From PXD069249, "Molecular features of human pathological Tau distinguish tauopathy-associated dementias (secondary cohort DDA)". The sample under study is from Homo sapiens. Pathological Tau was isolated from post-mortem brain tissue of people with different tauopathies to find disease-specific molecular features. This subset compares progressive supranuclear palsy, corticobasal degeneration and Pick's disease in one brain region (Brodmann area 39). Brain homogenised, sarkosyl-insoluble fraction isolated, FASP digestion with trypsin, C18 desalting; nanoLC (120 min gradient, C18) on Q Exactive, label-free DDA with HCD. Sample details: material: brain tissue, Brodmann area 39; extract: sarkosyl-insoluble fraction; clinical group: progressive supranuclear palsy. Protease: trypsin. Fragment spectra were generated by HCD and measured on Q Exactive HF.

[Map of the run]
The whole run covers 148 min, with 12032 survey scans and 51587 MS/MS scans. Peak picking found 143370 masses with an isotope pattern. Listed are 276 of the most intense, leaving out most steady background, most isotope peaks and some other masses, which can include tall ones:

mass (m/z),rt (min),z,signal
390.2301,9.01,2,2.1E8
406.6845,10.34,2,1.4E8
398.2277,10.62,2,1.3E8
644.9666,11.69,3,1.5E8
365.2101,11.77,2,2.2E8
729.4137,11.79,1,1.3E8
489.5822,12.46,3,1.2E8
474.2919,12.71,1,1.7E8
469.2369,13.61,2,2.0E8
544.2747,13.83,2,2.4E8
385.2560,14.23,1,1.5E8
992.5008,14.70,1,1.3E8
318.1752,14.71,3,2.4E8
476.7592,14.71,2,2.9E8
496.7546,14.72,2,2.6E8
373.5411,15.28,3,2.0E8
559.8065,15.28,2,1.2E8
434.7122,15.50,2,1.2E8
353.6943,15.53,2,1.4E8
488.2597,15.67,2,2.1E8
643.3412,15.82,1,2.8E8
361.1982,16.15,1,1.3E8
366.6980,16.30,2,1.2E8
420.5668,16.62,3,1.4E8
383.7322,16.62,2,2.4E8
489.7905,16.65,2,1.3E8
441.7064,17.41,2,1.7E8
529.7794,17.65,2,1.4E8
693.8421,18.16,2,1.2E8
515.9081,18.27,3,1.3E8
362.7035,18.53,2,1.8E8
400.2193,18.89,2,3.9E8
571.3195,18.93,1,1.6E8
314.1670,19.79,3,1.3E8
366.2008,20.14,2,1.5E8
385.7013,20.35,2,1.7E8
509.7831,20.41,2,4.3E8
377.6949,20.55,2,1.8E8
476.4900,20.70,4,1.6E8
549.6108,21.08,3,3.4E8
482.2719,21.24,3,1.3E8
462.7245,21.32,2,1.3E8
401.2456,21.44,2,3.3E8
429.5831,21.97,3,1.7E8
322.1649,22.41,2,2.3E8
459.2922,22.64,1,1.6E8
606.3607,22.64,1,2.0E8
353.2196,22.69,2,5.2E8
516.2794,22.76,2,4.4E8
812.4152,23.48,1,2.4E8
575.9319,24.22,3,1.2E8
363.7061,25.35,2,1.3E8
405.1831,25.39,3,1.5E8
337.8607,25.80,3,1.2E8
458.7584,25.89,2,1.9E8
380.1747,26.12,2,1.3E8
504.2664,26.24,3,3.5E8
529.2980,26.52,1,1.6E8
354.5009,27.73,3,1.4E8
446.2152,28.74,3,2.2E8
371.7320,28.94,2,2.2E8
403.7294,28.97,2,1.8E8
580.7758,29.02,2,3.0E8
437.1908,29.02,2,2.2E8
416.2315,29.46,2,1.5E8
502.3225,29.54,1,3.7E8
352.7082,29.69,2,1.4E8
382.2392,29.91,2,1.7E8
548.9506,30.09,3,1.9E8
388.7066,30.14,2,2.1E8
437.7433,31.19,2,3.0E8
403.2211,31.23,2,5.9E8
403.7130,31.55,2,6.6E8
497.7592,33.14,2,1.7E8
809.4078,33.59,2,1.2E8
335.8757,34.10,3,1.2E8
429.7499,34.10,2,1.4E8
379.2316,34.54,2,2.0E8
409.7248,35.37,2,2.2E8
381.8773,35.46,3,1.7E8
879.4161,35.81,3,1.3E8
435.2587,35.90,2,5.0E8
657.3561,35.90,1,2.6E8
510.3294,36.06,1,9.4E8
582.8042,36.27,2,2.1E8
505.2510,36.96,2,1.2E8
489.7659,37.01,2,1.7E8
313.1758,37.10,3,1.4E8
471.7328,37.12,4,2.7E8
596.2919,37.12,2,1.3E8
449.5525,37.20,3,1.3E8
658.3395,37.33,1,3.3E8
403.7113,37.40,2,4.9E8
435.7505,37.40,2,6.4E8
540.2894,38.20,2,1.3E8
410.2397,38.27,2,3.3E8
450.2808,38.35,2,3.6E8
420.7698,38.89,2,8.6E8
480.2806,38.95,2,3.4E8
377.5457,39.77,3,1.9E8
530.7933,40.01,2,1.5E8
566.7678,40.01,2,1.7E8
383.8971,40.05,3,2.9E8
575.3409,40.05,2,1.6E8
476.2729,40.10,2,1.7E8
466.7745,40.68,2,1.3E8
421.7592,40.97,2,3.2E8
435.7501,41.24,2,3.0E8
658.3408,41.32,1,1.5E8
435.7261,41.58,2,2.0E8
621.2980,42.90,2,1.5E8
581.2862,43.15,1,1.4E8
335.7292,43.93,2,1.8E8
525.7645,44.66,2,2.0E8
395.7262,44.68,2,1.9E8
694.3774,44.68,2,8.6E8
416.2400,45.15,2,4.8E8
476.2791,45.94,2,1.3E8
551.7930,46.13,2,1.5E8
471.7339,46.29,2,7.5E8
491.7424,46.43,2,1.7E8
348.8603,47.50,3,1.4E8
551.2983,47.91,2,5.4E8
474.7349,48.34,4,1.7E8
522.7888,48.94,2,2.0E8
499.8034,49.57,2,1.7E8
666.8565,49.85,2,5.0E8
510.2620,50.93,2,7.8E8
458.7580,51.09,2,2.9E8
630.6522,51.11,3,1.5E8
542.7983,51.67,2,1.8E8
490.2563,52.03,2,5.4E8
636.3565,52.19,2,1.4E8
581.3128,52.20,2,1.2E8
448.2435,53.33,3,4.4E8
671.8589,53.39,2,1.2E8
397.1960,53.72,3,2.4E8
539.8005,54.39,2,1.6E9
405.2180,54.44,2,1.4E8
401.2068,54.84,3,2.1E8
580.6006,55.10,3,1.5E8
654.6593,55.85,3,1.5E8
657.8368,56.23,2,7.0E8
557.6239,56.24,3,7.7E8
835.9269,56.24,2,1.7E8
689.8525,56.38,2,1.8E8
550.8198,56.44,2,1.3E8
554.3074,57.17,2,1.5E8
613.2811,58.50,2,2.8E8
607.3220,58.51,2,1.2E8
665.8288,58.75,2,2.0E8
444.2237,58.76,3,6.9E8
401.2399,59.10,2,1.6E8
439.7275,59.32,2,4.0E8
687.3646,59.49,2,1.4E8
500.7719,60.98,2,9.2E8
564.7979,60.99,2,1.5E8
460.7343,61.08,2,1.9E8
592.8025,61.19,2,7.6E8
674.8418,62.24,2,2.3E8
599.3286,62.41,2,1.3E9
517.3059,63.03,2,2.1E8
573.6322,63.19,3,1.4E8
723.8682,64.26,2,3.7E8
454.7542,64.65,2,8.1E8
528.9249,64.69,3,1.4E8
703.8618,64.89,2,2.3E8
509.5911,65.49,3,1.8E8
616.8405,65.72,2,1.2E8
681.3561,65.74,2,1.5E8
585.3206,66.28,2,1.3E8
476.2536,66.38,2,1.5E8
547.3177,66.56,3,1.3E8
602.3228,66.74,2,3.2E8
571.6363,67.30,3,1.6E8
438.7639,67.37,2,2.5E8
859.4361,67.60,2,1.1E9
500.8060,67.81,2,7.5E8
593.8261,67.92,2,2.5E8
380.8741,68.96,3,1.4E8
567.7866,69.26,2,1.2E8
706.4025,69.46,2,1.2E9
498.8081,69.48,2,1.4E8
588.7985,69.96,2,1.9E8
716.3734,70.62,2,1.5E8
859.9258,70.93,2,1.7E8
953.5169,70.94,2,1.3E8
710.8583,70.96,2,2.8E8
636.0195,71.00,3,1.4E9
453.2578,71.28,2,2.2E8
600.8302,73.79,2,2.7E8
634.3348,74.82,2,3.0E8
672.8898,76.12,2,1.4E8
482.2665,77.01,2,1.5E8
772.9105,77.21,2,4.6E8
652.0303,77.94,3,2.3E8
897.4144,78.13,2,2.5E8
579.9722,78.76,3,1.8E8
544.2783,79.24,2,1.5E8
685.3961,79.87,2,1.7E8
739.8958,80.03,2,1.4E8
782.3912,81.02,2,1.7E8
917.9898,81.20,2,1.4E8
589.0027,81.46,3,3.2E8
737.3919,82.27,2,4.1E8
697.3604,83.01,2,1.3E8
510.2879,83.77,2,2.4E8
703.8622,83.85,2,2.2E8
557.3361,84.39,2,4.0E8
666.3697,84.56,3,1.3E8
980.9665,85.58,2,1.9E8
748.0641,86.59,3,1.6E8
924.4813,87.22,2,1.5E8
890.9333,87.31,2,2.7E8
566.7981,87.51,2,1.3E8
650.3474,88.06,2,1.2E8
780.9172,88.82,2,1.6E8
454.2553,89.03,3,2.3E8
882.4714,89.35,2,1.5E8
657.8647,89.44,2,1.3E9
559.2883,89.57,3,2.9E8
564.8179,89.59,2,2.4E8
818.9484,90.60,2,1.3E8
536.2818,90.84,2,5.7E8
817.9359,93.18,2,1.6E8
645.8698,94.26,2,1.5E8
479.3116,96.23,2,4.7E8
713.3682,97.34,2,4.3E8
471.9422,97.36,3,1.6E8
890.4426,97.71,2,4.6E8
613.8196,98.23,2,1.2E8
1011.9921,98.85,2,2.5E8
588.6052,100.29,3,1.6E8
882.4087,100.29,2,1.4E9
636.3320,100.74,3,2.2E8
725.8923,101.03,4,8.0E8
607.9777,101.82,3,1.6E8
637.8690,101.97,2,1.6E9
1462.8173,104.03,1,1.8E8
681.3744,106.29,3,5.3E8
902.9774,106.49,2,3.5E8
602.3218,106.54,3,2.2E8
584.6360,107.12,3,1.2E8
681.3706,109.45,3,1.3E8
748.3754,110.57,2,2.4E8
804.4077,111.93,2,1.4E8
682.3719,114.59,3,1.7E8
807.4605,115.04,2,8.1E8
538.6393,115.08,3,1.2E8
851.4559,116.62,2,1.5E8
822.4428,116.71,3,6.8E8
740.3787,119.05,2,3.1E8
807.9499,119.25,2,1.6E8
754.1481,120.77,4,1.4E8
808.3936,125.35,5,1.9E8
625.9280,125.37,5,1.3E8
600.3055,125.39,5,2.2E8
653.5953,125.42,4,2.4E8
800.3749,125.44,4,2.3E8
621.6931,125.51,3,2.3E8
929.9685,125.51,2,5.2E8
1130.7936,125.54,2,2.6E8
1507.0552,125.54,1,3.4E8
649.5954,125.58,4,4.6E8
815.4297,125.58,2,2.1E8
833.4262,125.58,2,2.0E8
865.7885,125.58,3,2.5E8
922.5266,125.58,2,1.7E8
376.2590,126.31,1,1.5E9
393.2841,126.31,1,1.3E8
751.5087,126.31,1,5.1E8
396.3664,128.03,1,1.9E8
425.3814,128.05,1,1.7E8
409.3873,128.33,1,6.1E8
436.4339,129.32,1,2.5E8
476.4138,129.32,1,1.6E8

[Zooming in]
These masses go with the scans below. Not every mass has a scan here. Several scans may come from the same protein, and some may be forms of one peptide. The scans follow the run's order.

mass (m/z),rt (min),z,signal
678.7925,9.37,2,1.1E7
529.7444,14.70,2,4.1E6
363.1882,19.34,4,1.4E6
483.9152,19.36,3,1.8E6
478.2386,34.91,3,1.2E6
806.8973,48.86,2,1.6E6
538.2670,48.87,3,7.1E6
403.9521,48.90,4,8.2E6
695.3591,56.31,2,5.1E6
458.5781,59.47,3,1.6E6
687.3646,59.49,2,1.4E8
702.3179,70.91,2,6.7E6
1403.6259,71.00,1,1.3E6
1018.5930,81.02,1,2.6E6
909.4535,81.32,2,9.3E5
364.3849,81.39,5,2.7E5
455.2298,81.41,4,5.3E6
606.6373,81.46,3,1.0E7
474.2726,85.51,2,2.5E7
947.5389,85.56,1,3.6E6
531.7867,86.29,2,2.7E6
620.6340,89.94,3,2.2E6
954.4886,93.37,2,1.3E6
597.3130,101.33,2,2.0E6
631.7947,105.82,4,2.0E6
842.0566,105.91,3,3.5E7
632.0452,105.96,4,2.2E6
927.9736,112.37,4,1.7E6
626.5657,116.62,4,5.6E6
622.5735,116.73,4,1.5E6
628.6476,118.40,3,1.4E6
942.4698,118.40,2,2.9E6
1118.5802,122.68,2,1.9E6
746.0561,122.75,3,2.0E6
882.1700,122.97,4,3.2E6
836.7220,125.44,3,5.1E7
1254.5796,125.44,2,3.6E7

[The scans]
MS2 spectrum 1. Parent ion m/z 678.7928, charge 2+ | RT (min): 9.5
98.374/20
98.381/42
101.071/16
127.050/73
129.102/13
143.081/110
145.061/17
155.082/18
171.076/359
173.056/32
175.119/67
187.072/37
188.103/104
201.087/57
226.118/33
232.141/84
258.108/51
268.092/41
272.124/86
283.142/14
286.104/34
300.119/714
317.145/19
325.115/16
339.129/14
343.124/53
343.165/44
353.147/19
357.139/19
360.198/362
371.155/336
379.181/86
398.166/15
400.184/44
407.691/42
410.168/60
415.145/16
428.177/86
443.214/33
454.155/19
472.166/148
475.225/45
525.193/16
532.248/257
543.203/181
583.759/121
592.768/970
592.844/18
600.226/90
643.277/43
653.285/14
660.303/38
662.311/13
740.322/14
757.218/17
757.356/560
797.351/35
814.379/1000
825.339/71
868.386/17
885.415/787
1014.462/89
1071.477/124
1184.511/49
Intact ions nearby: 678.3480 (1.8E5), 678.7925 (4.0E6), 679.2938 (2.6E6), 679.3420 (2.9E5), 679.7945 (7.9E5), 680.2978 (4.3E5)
Candidate peptides:
#1 [Acetyl]-ENGFTMC[Propionamide]QTGR	80%
From: Isoform 4 of Uncharacterized protein C8orf34 (C8orf34, Q49A92-4), if the peptide is right
Marked peaks:
* 175.12 = y(1)
* 232.14 = y(2)
* 1014.46 = y(8)
* 1071.48 = y(9)
* 286.10 = b(2)
* 343.12 = b(3)
* 268.09 = b(2)-H2O
* 325.12 = b(3)-H2O
* 258.11 = a(2)
* 101.07 = imm(Q)

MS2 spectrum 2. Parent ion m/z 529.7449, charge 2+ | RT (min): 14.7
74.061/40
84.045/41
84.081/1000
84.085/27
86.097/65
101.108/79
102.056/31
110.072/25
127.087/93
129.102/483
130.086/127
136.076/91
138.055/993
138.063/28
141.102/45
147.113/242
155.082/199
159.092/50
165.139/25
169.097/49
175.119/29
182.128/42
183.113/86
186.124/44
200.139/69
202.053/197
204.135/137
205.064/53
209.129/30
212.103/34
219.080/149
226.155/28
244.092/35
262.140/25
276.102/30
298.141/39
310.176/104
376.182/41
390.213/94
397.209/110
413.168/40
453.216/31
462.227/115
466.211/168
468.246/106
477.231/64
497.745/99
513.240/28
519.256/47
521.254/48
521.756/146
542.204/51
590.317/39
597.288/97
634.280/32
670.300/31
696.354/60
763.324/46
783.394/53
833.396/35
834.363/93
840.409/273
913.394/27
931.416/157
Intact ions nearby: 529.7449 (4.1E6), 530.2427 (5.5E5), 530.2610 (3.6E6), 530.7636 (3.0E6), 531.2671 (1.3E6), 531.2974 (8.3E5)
Candidate peptides:
#1 AM[Oxidation]GSVEASYK	99%
From: a variant or close relative of Pyruvate kinase PKM (PKM, P14618)
Marked peaks:
* 147.11 = y(1)
* 310.18 = y(2)
* 397.21 = y(3)
* 468.25 = y(4)
* 597.29 = y(5)
* 696.35 = y(6)
* 783.39 = y(7)
* 840.41 = y(8)
* 219.08 = b(2)
* 276.10 = b(3)
* 129.10 = y(1)-H2O
* 130.09 = y(1)-NH3
* 155.08 = b(2)-CH4SO
* 212.10 = b(3)-CH4SO
* 497.75 = p-CH4SO++
* 84.05 = imm(E-H2O)
* 84.08 = imm(K-NH3)
* 101.11 = imm(K)
* 102.06 = imm(E)
* 136.08 = imm(Y)

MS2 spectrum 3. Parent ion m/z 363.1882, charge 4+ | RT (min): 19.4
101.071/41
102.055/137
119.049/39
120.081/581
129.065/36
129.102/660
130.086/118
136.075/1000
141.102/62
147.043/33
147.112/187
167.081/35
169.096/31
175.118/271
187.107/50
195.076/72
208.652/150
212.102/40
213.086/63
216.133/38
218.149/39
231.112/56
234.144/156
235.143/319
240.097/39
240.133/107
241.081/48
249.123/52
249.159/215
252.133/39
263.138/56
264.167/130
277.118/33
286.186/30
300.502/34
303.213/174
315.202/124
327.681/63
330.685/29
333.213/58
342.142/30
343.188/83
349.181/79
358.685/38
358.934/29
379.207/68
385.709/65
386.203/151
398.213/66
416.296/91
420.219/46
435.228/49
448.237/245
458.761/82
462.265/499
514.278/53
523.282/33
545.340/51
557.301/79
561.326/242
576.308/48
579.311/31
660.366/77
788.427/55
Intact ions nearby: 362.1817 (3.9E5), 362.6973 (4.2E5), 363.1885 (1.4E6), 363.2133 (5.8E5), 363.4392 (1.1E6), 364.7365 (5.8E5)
Candidate peptides:
#1 QEFEKQDELKR	99%
From: Cullin-associated NEDD8-dissociated protein 1 (CAND1, Q86VP6) (or a close relative)
Marked peaks:
* 175.12 = y(1)
* 303.21 = y(2)
* 416.30 = y(3)
* 208.65 = y(3)++
* 545.34 = y(4)
* 660.37 = y(5)
* 330.69 = y(5)++
* 788.43 = y(6)
* 458.76 = y(7)++
* 523.28 = y(8)++
* 398.21 = y(9)+++
* 286.19 = y(2)-NH3
* 264.17 = y(4)-H2O++
* 385.71 = y(6)-H2O++
* 386.20 = y(6)-NH3++
* 514.28 = y(8)-H2O++
* 240.10 = b(2)-H2O
* 241.08 = b(2)-NH3
* 101.07 = a(1)
* 358.69 = p-H2O++++
* 358.93 = p-NH3++++
* 102.06 = imm(E)
* 120.08 = imm(F)

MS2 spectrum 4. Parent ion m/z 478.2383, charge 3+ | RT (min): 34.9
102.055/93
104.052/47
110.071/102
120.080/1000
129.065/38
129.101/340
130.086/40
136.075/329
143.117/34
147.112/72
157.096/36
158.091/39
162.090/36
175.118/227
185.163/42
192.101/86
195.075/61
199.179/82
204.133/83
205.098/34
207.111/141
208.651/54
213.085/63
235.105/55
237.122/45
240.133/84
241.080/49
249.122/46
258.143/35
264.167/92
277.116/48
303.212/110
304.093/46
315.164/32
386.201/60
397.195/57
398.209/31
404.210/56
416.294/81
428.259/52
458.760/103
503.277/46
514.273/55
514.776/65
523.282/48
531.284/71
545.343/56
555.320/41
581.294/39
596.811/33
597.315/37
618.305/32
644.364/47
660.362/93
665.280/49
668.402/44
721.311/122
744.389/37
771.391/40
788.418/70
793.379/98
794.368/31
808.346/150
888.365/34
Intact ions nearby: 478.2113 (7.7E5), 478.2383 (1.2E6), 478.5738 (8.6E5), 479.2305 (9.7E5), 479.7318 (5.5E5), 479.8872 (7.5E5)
Against scan 3, the neutral mass is about 17.03 Da lighter. The peaks in common include that scan's y(2), y(3), y(3)++, y(5), y(6), y(7)++, y(8)++ and y(9)+++.
Candidate peptides:
#1 [Gln->pyro-Glu]-QEFEKQDELKR	99%
From: Cullin-associated NEDD8-dissociated protein 1 (CAND1, Q86VP6) (or a close relative)
Marked peaks:
* 175.12 = y(1)
* 303.21 = y(2)
* 416.29 = y(3)
* 208.65 = y(3)++
* 660.36 = y(5)
* 788.42 = y(6)
* 458.76 = y(7)++
* 523.28 = y(8)++
* 596.81 = y(9)++
* 398.21 = y(9)+++
* 241.08 = b(2)
* 888.37 = b(7)
* 158.09 = y(1)-NH3
* 264.17 = y(4)-H2O++
* 771.39 = y(6)-NH3
* 386.20 = y(6)-NH3++
* 514.27 = y(8)-H2O++
* 213.09 = a(2)
* 240.13 = int EK-H2O
* 249.12 = int EF-CO
* 258.14 = int EK
* 277.12 = int EF
* 102.06 = imm(E)
* 120.08 = imm(F)
* 514.78 = y(8)-H2O++ iso1
* 597.32 = y(9)++ iso1

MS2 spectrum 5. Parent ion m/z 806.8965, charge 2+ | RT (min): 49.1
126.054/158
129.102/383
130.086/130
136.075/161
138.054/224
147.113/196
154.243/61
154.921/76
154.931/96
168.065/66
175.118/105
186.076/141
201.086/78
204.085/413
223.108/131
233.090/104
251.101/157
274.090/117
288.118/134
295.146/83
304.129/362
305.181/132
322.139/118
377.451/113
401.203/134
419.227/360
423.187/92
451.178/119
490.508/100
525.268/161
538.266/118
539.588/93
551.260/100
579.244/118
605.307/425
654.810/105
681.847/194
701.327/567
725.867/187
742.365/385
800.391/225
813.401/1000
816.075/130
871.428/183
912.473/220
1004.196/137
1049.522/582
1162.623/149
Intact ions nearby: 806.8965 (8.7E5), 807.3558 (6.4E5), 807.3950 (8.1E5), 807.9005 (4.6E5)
Candidate peptides:
#1 YSAELHVAHWNSAK	99%
From: Carbonic anhydrase 1 (CA1, P00915)
Marked peaks:
* 147.11 = y(1)
* 305.18 = y(3)
* 419.23 = y(4)
* 605.31 = y(5)
* 742.37 = y(6)
* 813.40 = y(7)
* 912.47 = y(8)
* 1049.52 = y(9)
* 525.27 = y(9)++
* 1162.62 = y(10)
* 681.85 = y(12)++
* 251.10 = b(2)
* 322.14 = b(3)
* 451.18 = b(4)
* 701.33 = b(6)
* 800.39 = b(7)
* 871.43 = b(8)
* 654.81 = b(11)++
* 129.10 = y(1)-H2O
* 130.09 = y(1)-NH3
* 233.09 = b(2)-H2O
* 304.13 = b(3)-H2O
* 223.11 = a(2)
* 423.19 = a(4)
* 201.09 = int AE
* 288.12 = int SAE
* 401.20 = int SAEL
* 136.08 = imm(Y)

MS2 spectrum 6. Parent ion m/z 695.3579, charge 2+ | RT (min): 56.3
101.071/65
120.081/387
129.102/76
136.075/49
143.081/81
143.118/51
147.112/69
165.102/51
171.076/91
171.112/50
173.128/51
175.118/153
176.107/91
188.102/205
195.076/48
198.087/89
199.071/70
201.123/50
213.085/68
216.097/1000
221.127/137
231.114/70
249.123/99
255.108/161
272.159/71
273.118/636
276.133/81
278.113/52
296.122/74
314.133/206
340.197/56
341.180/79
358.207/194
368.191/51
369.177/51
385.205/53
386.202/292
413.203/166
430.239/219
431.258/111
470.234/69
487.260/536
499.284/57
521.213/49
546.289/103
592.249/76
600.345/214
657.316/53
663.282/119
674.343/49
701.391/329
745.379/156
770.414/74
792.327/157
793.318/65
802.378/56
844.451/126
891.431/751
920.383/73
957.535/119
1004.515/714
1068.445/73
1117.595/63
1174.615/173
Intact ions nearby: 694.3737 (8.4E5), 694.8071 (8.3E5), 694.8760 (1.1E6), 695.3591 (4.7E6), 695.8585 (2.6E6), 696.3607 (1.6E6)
Candidate peptides: no reliable match

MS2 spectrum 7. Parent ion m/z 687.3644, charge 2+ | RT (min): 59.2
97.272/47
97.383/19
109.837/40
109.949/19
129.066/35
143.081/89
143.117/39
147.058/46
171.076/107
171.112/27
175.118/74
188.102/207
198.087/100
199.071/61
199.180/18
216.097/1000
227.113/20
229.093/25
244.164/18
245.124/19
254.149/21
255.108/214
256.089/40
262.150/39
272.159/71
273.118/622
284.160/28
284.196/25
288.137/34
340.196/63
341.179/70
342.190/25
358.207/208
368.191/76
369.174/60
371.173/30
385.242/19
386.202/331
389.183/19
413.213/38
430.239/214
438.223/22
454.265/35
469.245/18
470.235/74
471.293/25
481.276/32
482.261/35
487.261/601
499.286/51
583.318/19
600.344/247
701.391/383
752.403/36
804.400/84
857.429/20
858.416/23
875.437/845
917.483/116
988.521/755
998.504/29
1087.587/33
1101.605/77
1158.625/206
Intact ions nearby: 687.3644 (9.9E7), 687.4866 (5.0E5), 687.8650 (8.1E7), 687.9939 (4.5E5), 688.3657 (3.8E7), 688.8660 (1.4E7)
Candidate peptides:
#1 NTGIIC[Propionamide]TIGPASR	99%
From: Pyruvate kinase PKM (PKM, P14618)
Marked peaks:
* 175.12 = y(1)
* 262.15 = y(2)
* 430.24 = y(4)
* 487.26 = y(5)
* 600.34 = y(6)
* 701.39 = y(7)
* 875.44 = y(8)
* 438.22 = y(8)++
* 988.52 = y(9)
* 1101.61 = y(10)
* 1158.63 = y(11)
* 216.10 = b(2)
* 273.12 = b(3)
* 386.20 = b(4)
* 499.29 = b(5)
* 413.21 = y(4)-NH3
* 469.25 = y(5)-H2O
* 470.24 = y(5)-NH3
* 583.32 = y(6)-NH3
* 342.19 = y(7)-H2O++
* 857.43 = y(8)-H2O
* 858.42 = y(8)-NH3
* 198.09 = b(2)-H2O
* 199.07 = b(2)-NH3
* 255.11 = b(3)-H2O
* 256.09 = b(3)-NH3
* 368.19 = b(4)-H2O
* 369.17 = b(4)-NH3
* 481.28 = b(5)-H2O
* 482.26 = b(5)-NH3
* 188.10 = a(2)
* 245.12 = a(3)
* 358.21 = a(4)
* 471.29 = a(5)
* 143.12 = int GI-CO
* 171.11 = int GI
* 254.15 = int TGI-H2O
* 272.16 = int TGI
* 284.20 = int GII
* 288.14 = int IC[Propionamide]
* 371.17 = int IC[Propionamide]T-H2O
* 385.24 = int TGII
* 389.18 = int IC[Propionamide]T

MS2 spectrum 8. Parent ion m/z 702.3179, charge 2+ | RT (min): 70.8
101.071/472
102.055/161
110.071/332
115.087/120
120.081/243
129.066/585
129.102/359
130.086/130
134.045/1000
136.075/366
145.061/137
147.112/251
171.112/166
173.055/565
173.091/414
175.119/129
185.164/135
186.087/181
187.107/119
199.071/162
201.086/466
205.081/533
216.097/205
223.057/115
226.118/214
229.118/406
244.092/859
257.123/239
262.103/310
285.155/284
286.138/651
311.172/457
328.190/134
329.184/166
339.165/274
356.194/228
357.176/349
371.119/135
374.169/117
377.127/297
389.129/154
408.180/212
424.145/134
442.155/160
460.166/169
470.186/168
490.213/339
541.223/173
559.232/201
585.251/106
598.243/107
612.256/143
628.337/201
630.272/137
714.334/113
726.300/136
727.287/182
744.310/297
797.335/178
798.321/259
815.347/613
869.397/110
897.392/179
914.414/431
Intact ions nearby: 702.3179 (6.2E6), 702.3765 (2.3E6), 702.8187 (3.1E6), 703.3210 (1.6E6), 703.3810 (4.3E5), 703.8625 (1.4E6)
Candidate peptides:
#1 AEGSDVANAVLDGAD	99%
From: Pyruvate kinase PKM (PKM, P14618)
Marked peaks:
* 134.05 = y(1)
* 205.08 = y(2)
* 262.10 = y(3)
* 377.13 = y(4)
* 490.21 = y(5)
* 201.09 = b(2)
* 460.17 = b(5)
* 559.23 = b(6)
* 630.27 = b(7)
* 744.31 = b(8)
* 815.35 = b(9)
* 914.41 = b(10)
* 244.09 = y(3)-H2O
* 442.16 = b(5)-H2O
* 541.22 = b(6)-H2O
* 612.26 = b(7)-H2O
* 726.30 = b(8)-H2O
* 727.29 = b(8)-NH3
* 797.34 = b(9)-H2O
* 798.32 = b(9)-NH3
* 897.39 = b(10)-NH3
* 173.09 = a(2)
* 101.07 = int GA-CO
* 129.07 = int GA
* 145.06 = int GS
* 171.11 = int VA
* 173.06 = int DG
* 186.09 = int AN
* 229.12 = int LD
* 257.12 = int ANA
* 285.16 = int VAN
* 286.14 = int DVA
* 356.19 = int VANA
* 357.18 = int LDGA
* 389.13 = int EGSD
* 102.06 = imm(E)

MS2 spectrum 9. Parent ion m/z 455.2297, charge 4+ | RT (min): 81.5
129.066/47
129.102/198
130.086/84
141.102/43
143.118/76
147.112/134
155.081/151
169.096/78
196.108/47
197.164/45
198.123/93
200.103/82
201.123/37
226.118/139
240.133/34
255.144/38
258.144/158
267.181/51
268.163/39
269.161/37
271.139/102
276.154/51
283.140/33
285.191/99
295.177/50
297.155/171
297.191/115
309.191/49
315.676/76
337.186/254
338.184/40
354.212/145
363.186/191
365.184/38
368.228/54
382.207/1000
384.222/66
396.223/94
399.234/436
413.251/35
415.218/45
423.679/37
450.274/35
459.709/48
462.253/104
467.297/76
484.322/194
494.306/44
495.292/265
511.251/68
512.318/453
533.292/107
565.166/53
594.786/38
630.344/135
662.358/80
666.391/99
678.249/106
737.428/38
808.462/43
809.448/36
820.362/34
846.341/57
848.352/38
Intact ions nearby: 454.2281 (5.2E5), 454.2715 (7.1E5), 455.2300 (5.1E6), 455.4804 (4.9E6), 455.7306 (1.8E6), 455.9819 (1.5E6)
Candidate peptides:
#1 KGVNLPGAAVDLPAVSEK, carrying an iron(III) ion in place of three protons (+52.911 Da) at an undetermined site	90%
From: Pyruvate kinase PKM (PKM, P14618)
Marked peaks:
* 147.11 = y(1)
* 276.15 = y(2)
* 363.19 = y(3)
* 462.25 = y(4)
* 533.29 = y(5)
* 630.34 = y(6)
* 315.68 = y(6)++
* 285.19 = b(3)
* 399.23 = b(4)
* 512.32 = b(5)
* 666.39 = b(7)
* 737.43 = b(8)
* 808.46 = b(9)
* 594.79 = b(12)++
* 129.10 = y(1)-H2O
* 130.09 = y(1)-NH3
* 258.14 = y(2)-H2O
* 169.10 = b(2)-NH3
* 267.18 = b(3)-H2O
* 268.16 = b(3)-NH3
* 382.21 = b(4)-NH3
* 494.31 = b(5)-H2O
* 495.29 = b(5)-NH3
* 396.22 = b(9)-NH3++
* 484.32 = a(5)
* 129.07 = int GA
* 155.08 = int PG
* 200.10 = int GAA
* 226.12 = int PGA
* 271.14 = int GVN
* 297.16 = int PGAA
* 384.22 = int GVNL

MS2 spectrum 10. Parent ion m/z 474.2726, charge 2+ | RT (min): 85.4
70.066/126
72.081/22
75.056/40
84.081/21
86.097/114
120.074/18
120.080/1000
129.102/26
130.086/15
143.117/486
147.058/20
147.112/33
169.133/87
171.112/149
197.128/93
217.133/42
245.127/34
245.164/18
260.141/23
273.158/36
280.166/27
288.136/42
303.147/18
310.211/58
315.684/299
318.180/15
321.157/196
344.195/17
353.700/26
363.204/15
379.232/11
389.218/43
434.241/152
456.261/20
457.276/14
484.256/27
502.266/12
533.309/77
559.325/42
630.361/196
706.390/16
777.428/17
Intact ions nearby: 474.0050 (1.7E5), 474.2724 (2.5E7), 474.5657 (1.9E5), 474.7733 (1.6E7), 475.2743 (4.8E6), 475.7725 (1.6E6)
Candidate peptides:
#1 GIFPVLC[Propionamide]K	99%
From: Pyruvate kinase PKM (PKM, P14618)
Marked peaks:
* 147.11 = y(1)
* 321.16 = y(2)
* 434.24 = y(3)
* 533.31 = y(4)
* 630.36 = y(5)
* 315.68 = y(5)++
* 777.43 = y(6)
* 389.22 = y(6)++
* 171.11 = b(2)
* 318.18 = b(3)
* 129.10 = y(1)-H2O
* 130.09 = y(1)-NH3
* 303.15 = y(2)-H2O
* 143.12 = a(2)
* 169.13 = int PV-CO
* 197.13 = int PV
* 217.13 = int FP-CO
* 245.13 = int FP
* 260.14 = int LC[Propionamide]-CO
* 288.14 = int LC[Propionamide]
* 310.21 = int PVL
* 344.20 = int FPV
* 457.28 = int IFPV
* 484.26 = int PVLC[Propionamide]
* 70.07 = imm(P)
* 72.08 = imm(V)
* 84.08 = imm(K-NH3)
* 86.10 = imm(L/I)
* 120.08 = imm(F)

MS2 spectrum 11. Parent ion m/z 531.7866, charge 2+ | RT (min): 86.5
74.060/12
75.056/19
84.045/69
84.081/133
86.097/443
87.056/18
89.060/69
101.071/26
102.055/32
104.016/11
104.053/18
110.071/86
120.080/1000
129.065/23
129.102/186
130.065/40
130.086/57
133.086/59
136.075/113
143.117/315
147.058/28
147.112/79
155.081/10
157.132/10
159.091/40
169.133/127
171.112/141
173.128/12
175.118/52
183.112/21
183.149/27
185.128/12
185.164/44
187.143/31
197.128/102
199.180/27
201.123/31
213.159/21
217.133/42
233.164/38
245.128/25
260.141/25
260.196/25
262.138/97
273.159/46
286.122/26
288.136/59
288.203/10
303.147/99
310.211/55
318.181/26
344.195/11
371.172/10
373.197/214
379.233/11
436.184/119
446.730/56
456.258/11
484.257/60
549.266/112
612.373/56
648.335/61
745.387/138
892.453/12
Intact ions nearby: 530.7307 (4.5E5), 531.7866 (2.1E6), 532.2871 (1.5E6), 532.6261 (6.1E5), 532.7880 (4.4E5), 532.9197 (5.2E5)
Relative to scan 10, this peptide measures about 115.03 Da heavier. Shared peaks include that scan's b(2) and b(3). Shifted by that mass: that scan's y(1) to 262.14 (y(2) here), y(2) to 436.18 (y(3) here), y(3) to 549.27 (y(4) here), y(4) to 648.34 (y(5) here), y(5) to 745.39 (y(6) here).
Candidate peptides:
#1 GIFPVLC[Propionamide]KD	99%
From: Pyruvate kinase PKM (PKM, P14618)
Marked peaks:
* 262.14 = y(2)
* 436.18 = y(3)
* 549.27 = y(4)
* 648.34 = y(5)
* 745.39 = y(6)
* 373.20 = y(6)++
* 892.45 = y(7)
* 446.73 = y(7)++
* 171.11 = b(2)
* 318.18 = b(3)
* 456.26 = b(8)-H2O++
* 143.12 = a(2)
* 169.13 = int PV-CO
* 185.16 = int VL-CO
* 197.13 = int PV
* 213.16 = int VL
* 217.13 = int FP-CO
* 245.13 = int FP
* 260.14 = int LC[Propionamide]-CO
* 288.14 = int LC[Propionamide]
* 303.15 = int C[Propionamide]K
* 310.21 = int PVL
* 344.20 = int FPV
* 484.26 = int PVLC[Propionamide]
* 84.08 = imm(K-NH3)
* 86.10 = imm(L/I)
* 120.08 = imm(F)

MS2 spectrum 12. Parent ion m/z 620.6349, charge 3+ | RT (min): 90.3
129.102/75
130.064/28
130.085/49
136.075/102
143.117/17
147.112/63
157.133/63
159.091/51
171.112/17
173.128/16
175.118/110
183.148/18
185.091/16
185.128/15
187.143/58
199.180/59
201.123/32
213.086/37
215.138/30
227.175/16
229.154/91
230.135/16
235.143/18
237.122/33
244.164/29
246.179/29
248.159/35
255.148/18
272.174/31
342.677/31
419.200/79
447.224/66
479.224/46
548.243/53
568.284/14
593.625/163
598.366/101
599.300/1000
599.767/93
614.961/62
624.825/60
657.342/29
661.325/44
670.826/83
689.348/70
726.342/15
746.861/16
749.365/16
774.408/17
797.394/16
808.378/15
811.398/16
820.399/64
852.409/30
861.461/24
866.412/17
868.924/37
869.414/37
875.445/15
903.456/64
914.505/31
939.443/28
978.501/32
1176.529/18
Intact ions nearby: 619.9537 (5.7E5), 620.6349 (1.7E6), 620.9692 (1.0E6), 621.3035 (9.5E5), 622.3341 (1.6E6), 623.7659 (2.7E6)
Candidate peptides:
#1 RFDEILEASDGIM[Oxidation]VAR with a sodium ion in place of a proton (+21.982 Da); the site is not settled	90%
From: Pyruvate kinase PKM (PKM, P14618)
Marked peaks:
* 175.12 = y(1)
* 479.22 = y(9)++
* 419.20 = b(3)
* 548.24 = b(4)
* 661.33 = b(5)
* 774.41 = b(6)
* 903.46 = b(7)
* 599.77 = b(10)++
* 598.37 = y(6)-CH4SO
* 447.22 = y(9)-CH4SO++
* 599.30 = p-CH4SO+++
* 614.96 = p-NH3+++

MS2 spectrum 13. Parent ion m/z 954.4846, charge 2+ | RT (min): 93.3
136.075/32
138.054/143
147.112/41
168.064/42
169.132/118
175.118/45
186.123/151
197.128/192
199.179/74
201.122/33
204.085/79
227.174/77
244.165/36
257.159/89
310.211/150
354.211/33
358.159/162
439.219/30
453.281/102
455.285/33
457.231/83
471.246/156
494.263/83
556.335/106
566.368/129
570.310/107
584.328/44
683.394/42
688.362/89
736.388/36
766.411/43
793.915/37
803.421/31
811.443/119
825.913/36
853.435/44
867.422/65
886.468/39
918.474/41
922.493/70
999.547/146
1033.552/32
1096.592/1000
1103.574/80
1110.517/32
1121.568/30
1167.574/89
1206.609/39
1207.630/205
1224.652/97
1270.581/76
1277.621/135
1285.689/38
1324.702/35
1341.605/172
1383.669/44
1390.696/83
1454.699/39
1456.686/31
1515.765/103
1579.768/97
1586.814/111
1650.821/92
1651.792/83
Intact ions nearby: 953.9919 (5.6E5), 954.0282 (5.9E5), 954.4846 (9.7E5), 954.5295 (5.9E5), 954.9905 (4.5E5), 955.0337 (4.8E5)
Candidate peptides:
#1 AGKPVIC[Propionamide]ATQMLESM[Oxidation]IK at M+1	90%
From: Pyruvate kinase PKM (PKM, P14618)
Marked peaks:
* 147.11 = y(1)
* 494.26 = y(4)
* 736.39 = y(6)
* 867.42 = y(7)
* 1167.57 = y(10)
* 1341.61 = y(11)
* 1454.70 = y(12)
* 1650.82 = y(14)
* 825.91 = y(14)++
* 918.47 = y(16)++
* 257.16 = b(3)
* 354.21 = b(4)
* 453.28 = b(5)
* 566.37 = b(6)
* 811.44 = b(8)
* 1103.57 = y(10)-CH4SO
* 1277.62 = y(11)-CH4SO
* 1390.70 = y(12)-CH4SO
* 1586.81 = y(14)-CH4SO
* 793.92 = y(14)-CH4SO++
* 886.47 = y(16)-CH4SO++

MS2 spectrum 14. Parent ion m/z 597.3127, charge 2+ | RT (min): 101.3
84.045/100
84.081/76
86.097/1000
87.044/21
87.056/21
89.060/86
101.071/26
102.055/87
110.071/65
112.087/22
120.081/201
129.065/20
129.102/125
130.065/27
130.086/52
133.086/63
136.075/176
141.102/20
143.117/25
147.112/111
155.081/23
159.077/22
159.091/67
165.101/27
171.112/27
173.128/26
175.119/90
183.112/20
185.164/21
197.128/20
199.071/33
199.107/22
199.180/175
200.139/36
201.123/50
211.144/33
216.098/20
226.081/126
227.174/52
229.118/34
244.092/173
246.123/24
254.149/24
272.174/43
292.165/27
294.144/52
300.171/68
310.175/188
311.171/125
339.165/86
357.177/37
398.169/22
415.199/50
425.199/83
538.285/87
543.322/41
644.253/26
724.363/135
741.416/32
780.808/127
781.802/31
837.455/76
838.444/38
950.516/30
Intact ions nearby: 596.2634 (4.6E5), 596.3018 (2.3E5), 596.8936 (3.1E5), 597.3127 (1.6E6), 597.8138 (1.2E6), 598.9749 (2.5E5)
Candidate peptides:
#1 ENILWLDYK	99%
From: Pyruvate kinase PKM (PKM, P14618)
Marked peaks:
* 147.11 = y(1)
* 310.18 = y(2)
* 425.20 = y(3)
* 538.29 = y(4)
* 724.36 = y(5)
* 837.46 = y(6)
* 244.09 = b(2)
* 357.18 = b(3)
* 129.10 = y(1)-H2O
* 130.09 = y(1)-NH3
* 292.17 = y(2)-H2O
* 226.08 = b(2)-H2O
* 339.17 = b(3)-H2O
* 102.06 = a(1)
* 216.10 = a(2)
* 199.18 = int IL-CO
* 201.12 = int LD-CO
* 227.17 = int IL
* 229.12 = int LD
* 272.17 = int LW-CO
* 300.17 = int LW
* 415.20 = int WLD
* 84.05 = imm(E-H2O)
* 84.08 = imm(K-NH3)
* 86.10 = imm(L/I)
* 87.06 = imm(N)
* 136.08 = imm(Y)
* 159.09 = imm(W)

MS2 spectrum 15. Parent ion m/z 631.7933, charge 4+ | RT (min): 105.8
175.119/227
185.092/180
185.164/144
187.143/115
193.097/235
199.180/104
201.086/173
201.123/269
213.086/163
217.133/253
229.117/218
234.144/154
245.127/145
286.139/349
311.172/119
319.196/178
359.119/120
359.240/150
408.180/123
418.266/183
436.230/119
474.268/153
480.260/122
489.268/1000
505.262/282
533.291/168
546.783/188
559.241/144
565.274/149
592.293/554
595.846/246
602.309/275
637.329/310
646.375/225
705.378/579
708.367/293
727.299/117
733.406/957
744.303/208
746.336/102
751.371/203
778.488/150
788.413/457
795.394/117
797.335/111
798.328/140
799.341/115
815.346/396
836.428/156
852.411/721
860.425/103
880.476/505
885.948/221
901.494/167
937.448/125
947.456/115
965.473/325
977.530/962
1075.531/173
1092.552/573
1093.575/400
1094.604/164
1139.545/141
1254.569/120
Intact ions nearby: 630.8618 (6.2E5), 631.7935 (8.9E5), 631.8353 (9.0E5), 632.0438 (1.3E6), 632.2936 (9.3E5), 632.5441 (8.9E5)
Compared with scan 8, this peptide measures about 1120.52 Da heavier. The peaks in common include that scan's b(2), b(6), b(8) and b(9). Shifted by that mass: that scan's y(1) to 1254.57 (y(11) here).
Candidate peptides:
#1 AEGSDVANAVLDGADC[Propionamide]IM[Oxidation]LSGETAK	90%
From: Pyruvate kinase PKM (PKM, P14618)
Marked peaks:
* 319.20 = y(3)
* 505.26 = y(5)
* 592.29 = y(6)
* 705.38 = y(7)
* 852.41 = y(8)
* 1139.55 = y(10)
* 1254.57 = y(11)
* 201.09 = b(2)
* 559.24 = b(6)
* 744.30 = b(8)
* 815.35 = b(9)
* 201.12 = y(2)-NH3
* 788.41 = y(8)-CH4SO
* 901.49 = y(9)-CH4SO
* 727.30 = b(8)-NH3
* 797.34 = b(9)-H2O
* 798.33 = b(9)-NH3
* 286.14 = int DVA
* 359.12 = int DGAD

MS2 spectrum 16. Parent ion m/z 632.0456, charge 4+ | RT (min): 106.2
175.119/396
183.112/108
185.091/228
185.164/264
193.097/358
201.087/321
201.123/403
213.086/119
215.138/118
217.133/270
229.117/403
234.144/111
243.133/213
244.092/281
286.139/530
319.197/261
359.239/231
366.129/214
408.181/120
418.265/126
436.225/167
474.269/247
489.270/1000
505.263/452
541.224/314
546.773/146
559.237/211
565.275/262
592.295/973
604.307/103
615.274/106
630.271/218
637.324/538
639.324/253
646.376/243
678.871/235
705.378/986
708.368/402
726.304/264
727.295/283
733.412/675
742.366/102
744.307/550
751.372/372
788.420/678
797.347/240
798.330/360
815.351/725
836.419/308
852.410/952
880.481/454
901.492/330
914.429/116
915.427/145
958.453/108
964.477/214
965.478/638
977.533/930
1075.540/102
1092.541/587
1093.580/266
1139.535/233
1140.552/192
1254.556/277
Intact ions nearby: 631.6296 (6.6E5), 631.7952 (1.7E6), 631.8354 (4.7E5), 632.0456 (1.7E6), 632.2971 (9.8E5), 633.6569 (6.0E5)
Candidate peptides:
#1 AEGSDVANAVLDGADC[Propionamide]IM[Oxidation]LSGETAK at M+1	99%
From: Pyruvate kinase PKM (PKM, P14618)
Marked peaks:
* 319.20 = y(3)
* 505.26 = y(5)
* 592.30 = y(6)
* 705.38 = y(7)
* 852.41 = y(8)
* 965.48 = y(9)
* 1139.54 = y(10)
* 1254.56 = y(11)
* 201.09 = b(2)
* 559.24 = b(6)
* 630.27 = b(7)
* 744.31 = b(8)
* 815.35 = b(9)
* 914.43 = b(10)
* 201.12 = y(2)-NH3
* 901.49 = y(9)-CH4SO
* 1075.54 = y(10)-CH4SO
* 541.22 = b(6)-H2O
* 726.30 = b(8)-H2O
* 727.30 = b(8)-NH3
* 797.35 = b(9)-H2O
* 798.33 = b(9)-NH3
* 244.09 = int DGA
* 286.14 = int DVA
* 915.43 = b(10) iso1

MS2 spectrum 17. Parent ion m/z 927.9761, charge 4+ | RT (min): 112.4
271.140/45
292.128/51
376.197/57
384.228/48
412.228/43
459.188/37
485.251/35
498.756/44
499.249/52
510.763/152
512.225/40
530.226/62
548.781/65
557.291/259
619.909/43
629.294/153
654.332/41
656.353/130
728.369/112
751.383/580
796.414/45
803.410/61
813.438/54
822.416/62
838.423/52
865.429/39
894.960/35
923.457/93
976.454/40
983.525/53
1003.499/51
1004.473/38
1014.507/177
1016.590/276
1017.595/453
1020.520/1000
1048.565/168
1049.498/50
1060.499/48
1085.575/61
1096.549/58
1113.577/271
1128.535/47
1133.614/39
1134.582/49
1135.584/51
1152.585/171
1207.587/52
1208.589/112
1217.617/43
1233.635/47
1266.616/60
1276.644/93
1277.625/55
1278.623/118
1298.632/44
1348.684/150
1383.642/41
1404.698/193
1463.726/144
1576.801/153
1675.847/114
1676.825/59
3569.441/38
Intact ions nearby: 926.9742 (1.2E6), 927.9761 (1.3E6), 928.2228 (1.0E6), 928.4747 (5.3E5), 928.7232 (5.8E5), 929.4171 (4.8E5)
Candidate peptides:
#1 RPSAPFRSN[Deamidated]VYQPTEMAVVLNGGTIPTAPPSHTGR at M+2	90%
From: G-protein coupled receptor family C group 5 member B (GPRC5B, Q9NZH0)
Marked peaks:
* 654.33 = y(6)
* 751.38 = y(7)
* 376.20 = y(7)++
* 822.42 = y(8)
* 923.46 = y(9)
* 1020.52 = y(10)
* 510.76 = y(10)++
* 1133.61 = y(11)
* 1348.68 = y(14)
* 865.43 = y(25)+++
* 412.23 = b(4)
* 656.35 = b(6)
* 1014.51 = b(9)
* 1113.58 = b(10)
* 557.29 = b(10)++
* 1276.64 = b(11)
* 1404.70 = b(12)
* 1208.59 = b(22)++
* 1003.50 = y(10)-NH3
* 1217.62 = y(12)-NH3
* 1207.59 = y(24)-NH3++
* 498.76 = b(9)-H2O++
* 499.25 = b(9)-NH3++
* 1096.55 = b(10)-NH3
* 548.78 = b(10)-NH3++
* 1278.62 = b(24)-H2O++
* 1085.58 = a(10)
* 292.13 = int YQ
* 459.19 = int PTEM
* 530.23 = int PTEMA
* 629.29 = int PTEMAV

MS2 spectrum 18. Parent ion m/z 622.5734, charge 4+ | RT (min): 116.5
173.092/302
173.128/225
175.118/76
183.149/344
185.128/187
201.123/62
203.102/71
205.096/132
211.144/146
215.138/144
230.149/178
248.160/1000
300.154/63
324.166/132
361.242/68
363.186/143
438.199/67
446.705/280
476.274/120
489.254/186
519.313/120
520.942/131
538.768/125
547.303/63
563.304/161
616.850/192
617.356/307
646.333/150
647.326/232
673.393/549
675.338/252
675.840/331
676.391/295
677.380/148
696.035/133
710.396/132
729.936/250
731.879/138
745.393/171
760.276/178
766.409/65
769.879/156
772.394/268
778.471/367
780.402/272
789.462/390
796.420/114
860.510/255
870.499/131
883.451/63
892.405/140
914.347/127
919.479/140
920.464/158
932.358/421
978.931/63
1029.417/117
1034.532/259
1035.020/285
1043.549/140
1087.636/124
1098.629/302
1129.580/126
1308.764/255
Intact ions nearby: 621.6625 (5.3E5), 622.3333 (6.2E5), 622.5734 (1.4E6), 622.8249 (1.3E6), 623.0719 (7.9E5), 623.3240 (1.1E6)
Candidate peptides:
#1 TATESFASDPILYRPVAVALDTK and a sodium ion in place of a proton (+21.982 Da), position not fixed by the fragments	40%
From: Pyruvate kinase PKM (PKM, P14618), if the peptide is right
Marked peaks:
* 248.16 = y(2)
* 363.19 = y(3)
* 476.27 = y(4)
* 547.30 = y(5)
* 616.85 = y(11)++
* 673.39 = y(12)++
* 729.94 = y(13)++
* 778.47 = y(14)++
* 519.31 = y(14)+++
* 772.39 = y(21)+++
* 173.09 = b(2)
* 932.36 = b(9)
* 1029.42 = b(10)
* 230.15 = y(2)-H2O
* 870.50 = y(16)-H2O++
* 914.35 = b(9)-H2O
* 300.15 = int ALD

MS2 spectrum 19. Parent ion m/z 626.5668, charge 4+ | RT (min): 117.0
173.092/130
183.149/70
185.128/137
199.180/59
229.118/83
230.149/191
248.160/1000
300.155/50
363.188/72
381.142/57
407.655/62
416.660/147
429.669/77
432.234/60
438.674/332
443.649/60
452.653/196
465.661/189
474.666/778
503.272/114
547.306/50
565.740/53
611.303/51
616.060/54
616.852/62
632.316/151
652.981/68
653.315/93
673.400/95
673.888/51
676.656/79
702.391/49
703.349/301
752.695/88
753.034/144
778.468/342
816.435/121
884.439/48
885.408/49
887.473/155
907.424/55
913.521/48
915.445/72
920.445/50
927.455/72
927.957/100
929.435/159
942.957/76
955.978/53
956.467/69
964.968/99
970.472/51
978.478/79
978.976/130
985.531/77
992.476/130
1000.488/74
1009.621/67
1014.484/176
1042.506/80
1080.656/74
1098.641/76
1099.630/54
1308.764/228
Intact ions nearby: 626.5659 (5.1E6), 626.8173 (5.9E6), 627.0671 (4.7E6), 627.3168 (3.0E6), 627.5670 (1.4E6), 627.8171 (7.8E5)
Candidate peptides:
#1 TATESFASDPILYRPVAVALDTK with a calcium ion in place of two protons (+37.947 Da) (unlocalised)	40%
From: Pyruvate kinase PKM (PKM, P14618), if the peptide is right
Marked peaks:
* 248.16 = y(2)
* 363.19 = y(3)
* 547.31 = y(5)
* 913.52 = y(9)
* 616.85 = y(11)++
* 673.40 = y(12)++
* 778.47 = y(14)++
* 173.09 = b(2)
* 929.44 = b(17)++
* 978.98 = b(18)++
* 1014.48 = b(19)++
* 230.15 = y(2)-H2O
* 1042.51 = y(19)-NH3++
* 885.41 = b(16)-NH3++
* 920.45 = b(17)-H2O++
* 970.47 = b(18)-NH3++
* 300.16 = int ALD

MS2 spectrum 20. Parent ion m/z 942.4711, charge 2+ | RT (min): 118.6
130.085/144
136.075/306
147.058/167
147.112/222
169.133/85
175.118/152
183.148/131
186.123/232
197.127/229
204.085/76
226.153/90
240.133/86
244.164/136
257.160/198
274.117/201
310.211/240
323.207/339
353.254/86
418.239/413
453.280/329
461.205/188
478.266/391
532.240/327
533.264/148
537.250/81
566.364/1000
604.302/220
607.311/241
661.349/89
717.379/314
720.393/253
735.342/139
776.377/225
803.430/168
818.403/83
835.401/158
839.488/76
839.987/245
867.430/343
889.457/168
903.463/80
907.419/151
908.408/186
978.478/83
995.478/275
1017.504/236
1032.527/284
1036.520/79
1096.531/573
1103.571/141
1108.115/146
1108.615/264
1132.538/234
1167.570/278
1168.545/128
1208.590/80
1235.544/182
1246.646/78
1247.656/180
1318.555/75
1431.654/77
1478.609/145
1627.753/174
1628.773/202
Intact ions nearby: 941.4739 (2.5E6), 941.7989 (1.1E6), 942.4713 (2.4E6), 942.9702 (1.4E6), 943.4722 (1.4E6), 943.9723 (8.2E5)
Candidate peptides:
#1 AGKPVIC[Trioxidation]ATQM[Oxidation]LESMIK	90%
From: Pyruvate kinase PKM (PKM, P14618)
Marked peaks:
* 147.11 = y(1)
* 478.27 = y(4)
* 607.31 = y(5)
* 720.39 = y(6)
* 867.43 = y(7)
* 995.48 = y(8)
* 1096.53 = y(9)
* 1167.57 = y(10)
* 1318.56 = y(11)
* 1431.65 = y(12)
* 1627.75 = y(14)
* 257.16 = b(3)
* 453.28 = b(5)
* 566.36 = b(6)
* 889.46 = b(9)
* 1017.50 = b(10)
* 130.09 = y(1)-NH3
* 803.43 = y(7)-CH4SO
* 978.48 = y(8)-NH3
* 1103.57 = y(10)-CH4SO
* 240.13 = b(3)-NH3
* 310.21 = int PVI
* 461.21 = int PVIC[Trioxidation]
* 532.24 = int PVIC[Trioxidation]A

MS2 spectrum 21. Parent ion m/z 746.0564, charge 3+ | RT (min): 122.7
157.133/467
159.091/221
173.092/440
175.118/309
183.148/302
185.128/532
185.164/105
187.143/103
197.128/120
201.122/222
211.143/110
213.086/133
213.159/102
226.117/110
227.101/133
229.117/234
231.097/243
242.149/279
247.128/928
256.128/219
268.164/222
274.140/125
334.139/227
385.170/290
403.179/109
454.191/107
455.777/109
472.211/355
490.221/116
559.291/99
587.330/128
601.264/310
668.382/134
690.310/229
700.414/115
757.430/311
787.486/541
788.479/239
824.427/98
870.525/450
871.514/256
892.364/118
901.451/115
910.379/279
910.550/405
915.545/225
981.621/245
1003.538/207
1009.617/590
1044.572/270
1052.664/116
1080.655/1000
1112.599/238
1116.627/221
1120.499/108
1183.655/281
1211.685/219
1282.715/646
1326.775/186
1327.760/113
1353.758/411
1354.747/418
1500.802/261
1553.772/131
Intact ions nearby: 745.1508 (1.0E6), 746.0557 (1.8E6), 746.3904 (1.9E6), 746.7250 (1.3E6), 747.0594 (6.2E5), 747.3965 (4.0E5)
Candidate peptides:
#1 TATESFASDPILYRPVAVALD	90%
From: Pyruvate kinase PKM (PKM, P14618)
Marked peaks:
* 247.13 = y(2)
* 587.33 = y(6)
* 1003.54 = y(9)
* 1116.63 = y(10)
* 1326.78 = y(12)
* 173.09 = b(2)
* 274.14 = b(3)
* 403.18 = b(4)
* 490.22 = b(5)
* 910.38 = b(9)
* 1120.50 = b(11)
* 229.12 = y(2)-H2O
* 256.13 = b(3)-H2O
* 385.17 = b(4)-H2O
* 472.21 = b(5)-H2O
* 690.31 = b(7)-H2O
* 892.36 = b(9)-H2O
* 901.45 = b(17)-H2O++
* 242.15 = int AVA
* 268.16 = int PVA

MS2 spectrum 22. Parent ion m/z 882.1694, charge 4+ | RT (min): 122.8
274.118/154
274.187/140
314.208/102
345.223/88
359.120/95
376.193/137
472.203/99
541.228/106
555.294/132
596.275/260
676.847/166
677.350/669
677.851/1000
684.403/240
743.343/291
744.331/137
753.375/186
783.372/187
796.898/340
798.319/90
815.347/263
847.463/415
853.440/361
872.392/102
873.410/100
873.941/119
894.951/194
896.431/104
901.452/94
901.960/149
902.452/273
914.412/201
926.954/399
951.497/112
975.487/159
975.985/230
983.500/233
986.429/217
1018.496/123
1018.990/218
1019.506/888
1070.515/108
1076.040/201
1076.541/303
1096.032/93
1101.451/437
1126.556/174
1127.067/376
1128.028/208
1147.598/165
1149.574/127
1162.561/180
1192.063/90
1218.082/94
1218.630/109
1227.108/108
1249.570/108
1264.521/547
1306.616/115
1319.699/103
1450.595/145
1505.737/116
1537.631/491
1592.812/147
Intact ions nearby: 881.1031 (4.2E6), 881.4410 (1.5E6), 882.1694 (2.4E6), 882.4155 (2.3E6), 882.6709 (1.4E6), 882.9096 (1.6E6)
Candidate peptides:
#1 AEGSDVANAVLDGADC[Propionamide]IM[Oxidation]LSGETAKGDYPLEAVR at M+1	99%
From: Pyruvate kinase PKM (PKM, P14618)
Marked peaks:
* 274.19 = y(2)
* 345.22 = y(3)
* 684.40 = y(6)
* 847.46 = y(7)
* 1019.51 = y(9)
* 1147.60 = y(10)
* 1218.63 = y(11)
* 1319.70 = y(12)
* 1505.74 = y(14)
* 753.38 = y(14)++
* 1592.81 = y(15)
* 796.90 = y(15)++
* 853.44 = y(16)++
* 926.95 = y(17)++
* 983.50 = y(18)++
* 1070.52 = y(19)++
* 1128.03 = y(20)++
* 1192.06 = y(22)++
* 1249.57 = y(23)++
* 815.35 = b(9)
* 914.41 = b(10)
* 894.95 = y(17)-CH4SO++
* 951.50 = y(18)-CH4SO++
* 1096.03 = y(20)-CH4SO++
* 541.23 = b(6)-H2O
* 798.32 = b(9)-NH3
* 359.12 = int DGAD

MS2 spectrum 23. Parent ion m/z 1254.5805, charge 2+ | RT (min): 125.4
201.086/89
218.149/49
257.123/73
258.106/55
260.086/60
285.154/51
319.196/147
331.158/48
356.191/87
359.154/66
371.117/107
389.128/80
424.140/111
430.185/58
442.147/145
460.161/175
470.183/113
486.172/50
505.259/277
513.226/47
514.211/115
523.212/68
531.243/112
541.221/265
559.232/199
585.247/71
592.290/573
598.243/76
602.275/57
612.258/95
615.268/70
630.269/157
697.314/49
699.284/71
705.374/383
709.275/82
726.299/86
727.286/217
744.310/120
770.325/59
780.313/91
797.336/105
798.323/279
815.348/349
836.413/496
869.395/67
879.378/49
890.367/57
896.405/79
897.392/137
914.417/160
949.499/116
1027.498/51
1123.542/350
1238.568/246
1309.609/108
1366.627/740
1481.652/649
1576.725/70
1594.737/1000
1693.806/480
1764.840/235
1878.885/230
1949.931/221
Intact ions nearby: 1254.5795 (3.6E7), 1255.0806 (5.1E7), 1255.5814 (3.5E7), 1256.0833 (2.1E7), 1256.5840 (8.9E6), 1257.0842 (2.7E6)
Against scan 15, the neutral mass is about 16.00 Da lighter. The peaks in common include that scan's b(2), b(6), b(8), b(9), y(3), y(5), y(6) and y(7). Shifted by that mass: scan 15's y(8) to 836.41, y(10) to 1123.54, y(11) to 1238.57.
Candidate peptides:
#1 AEGSDVANAVLDGADC[Propionamide]IMLSGETAK	99%
From: Pyruvate kinase PKM (PKM, P14618)
Marked peaks:
* 218.15 = y(2)
* 319.20 = y(3)
* 505.26 = y(5)
* 592.29 = y(6)
* 705.37 = y(7)
* 836.41 = y(8)
* 949.50 = y(9)
* 1123.54 = y(10)
* 1238.57 = y(11)
* 1309.61 = y(12)
* 1366.63 = y(13)
* 1481.65 = y(14)
* 1594.74 = y(15)
* 1693.81 = y(16)
* 1764.84 = y(17)
* 1878.89 = y(18)
* 1949.93 = y(19)
* 201.09 = b(2)
* 258.11 = b(3)
* 460.16 = b(5)
* 559.23 = b(6)
* 630.27 = b(7)
* 744.31 = b(8)
* 815.35 = b(9)
* 914.42 = b(10)
* 1027.50 = b(11)
* 1576.73 = y(15)-H2O
* 541.22 = b(6)-H2O
* 612.26 = b(7)-H2O
* 726.30 = b(8)-H2O
* 727.29 = b(8)-NH3
* 797.34 = b(9)-H2O
* 798.32 = b(9)-NH3
* 896.41 = b(10)-H2O
* 897.39 = b(10)-NH3
* 602.28 = a(7)
* 257.12 = int ANA
* 260.09 = int GSD
* 285.15 = int VAN
* 356.19 = int VANA
* 359.15 = int GSDV
* 389.13 = int EGSD

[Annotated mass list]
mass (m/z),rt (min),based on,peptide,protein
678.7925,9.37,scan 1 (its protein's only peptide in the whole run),[Acetyl]-ENGFTMC[Propionamide]QTGR (uncertain),"C8orf34, if the peptide is right (rests on one peptide)"
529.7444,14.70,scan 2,AM[Oxidation]GSVEASYK,a variant or close relative of PKM
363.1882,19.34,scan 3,QEFEKQDELKR,CAND1 (or a close relative)
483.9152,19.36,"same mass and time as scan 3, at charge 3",QEFEKQDELKR,CAND1 (or a close relative)
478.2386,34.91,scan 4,[Gln->pyro-Glu]-QEFEKQDELKR,CAND1 (or a close relative)
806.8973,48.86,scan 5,YSAELHVAHWNSAK,CA1
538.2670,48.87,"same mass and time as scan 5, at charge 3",YSAELHVAHWNSAK,CA1
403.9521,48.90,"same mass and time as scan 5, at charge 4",YSAELHVAHWNSAK,CA1
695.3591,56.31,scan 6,unlabelled,-
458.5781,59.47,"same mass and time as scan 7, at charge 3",NTGIIC[Propionamide]TIGPASR,PKM
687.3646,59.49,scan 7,NTGIIC[Propionamide]TIGPASR,PKM
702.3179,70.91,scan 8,AEGSDVANAVLDGAD,PKM
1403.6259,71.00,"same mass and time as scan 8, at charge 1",AEGSDVANAVLDGAD,PKM
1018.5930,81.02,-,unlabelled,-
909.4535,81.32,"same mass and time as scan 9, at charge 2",KGVNLPGAAVDLPAVSEK with an iron(III) ion in place of three protons (+52.911 Da); the site is not settled,PKM
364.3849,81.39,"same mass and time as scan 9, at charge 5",KGVNLPGAAVDLPAVSEK with an iron(III) ion in place of three protons (+52.911 Da) (unlocalised),PKM
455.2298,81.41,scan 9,KGVNLPGAAVDLPAVSEK with an iron(III) ion in place of three protons (+52.911 Da); the site is not settled,PKM
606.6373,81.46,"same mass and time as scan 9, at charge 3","KGVNLPGAAVDLPAVSEK and an iron(III) ion in place of three protons (+52.911 Da), position not fixed by the fragments",PKM
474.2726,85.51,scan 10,GIFPVLC[Propionamide]K,PKM
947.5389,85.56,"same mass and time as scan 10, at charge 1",GIFPVLC[Propionamide]K,PKM
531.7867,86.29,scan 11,GIFPVLC[Propionamide]KD,PKM
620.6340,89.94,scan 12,"RFDEILEASDGIM[Oxidation]VAR and a sodium ion in place of a proton (+21.982 Da), position not fixed by the fragments",PKM
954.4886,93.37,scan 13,AGKPVIC[Propionamide]ATQMLESM[Oxidation]IK at M+1,PKM
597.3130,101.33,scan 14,ENILWLDYK,PKM
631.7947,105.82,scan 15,AEGSDVANAVLDGADC[Propionamide]IM[Oxidation]LSGETAK,PKM
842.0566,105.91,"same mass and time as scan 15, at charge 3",AEGSDVANAVLDGADC[Propionamide]IM[Oxidation]LSGETAK,PKM
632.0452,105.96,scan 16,AEGSDVANAVLDGADC[Propionamide]IM[Oxidation]LSGETAK at M+1,PKM
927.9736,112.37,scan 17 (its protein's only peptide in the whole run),RPSAPFRSN[Deamidated]VYQPTEMAVVLNGGTIPTAPPSHTGR at M+2,GPRC5B (rests on one peptide)
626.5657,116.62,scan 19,"TATESFASDPILYRPVAVALDTK and a calcium ion in place of two protons (+37.947 Da), position not fixed by the fragments (only a guess)","PKM, if the peptide is right"
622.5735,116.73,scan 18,TATESFASDPILYRPVAVALDTK with a sodium ion in place of a proton (+21.982 Da); the site is not settled (only a guess),"PKM, if the peptide is right"
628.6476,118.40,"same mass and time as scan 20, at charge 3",AGKPVIC[Trioxidation]ATQM[Oxidation]LESMIK,PKM
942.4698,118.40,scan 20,AGKPVIC[Trioxidation]ATQM[Oxidation]LESMIK,PKM
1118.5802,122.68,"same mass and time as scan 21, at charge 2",TATESFASDPILYRPVAVALD,PKM
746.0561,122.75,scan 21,TATESFASDPILYRPVAVALD,PKM
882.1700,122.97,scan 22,AEGSDVANAVLDGADC[Propionamide]IM[Oxidation]LSGETAKGDYPLEAVR at M+1,PKM
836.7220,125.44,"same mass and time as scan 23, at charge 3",AEGSDVANAVLDGADC[Propionamide]IMLSGETAK,PKM
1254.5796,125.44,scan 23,AEGSDVANAVLDGADC[Propionamide]IMLSGETAK,PKM

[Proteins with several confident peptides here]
- Scans 2, 7, 8, 9, 10, 11, 12, 13, 14, 15, 16, 20, 21, 22 and 23: 12 peptides of Pyruvate kinase PKM (PKM, P14618) or of its close relatives. Scans 18 and 19 may belong here too.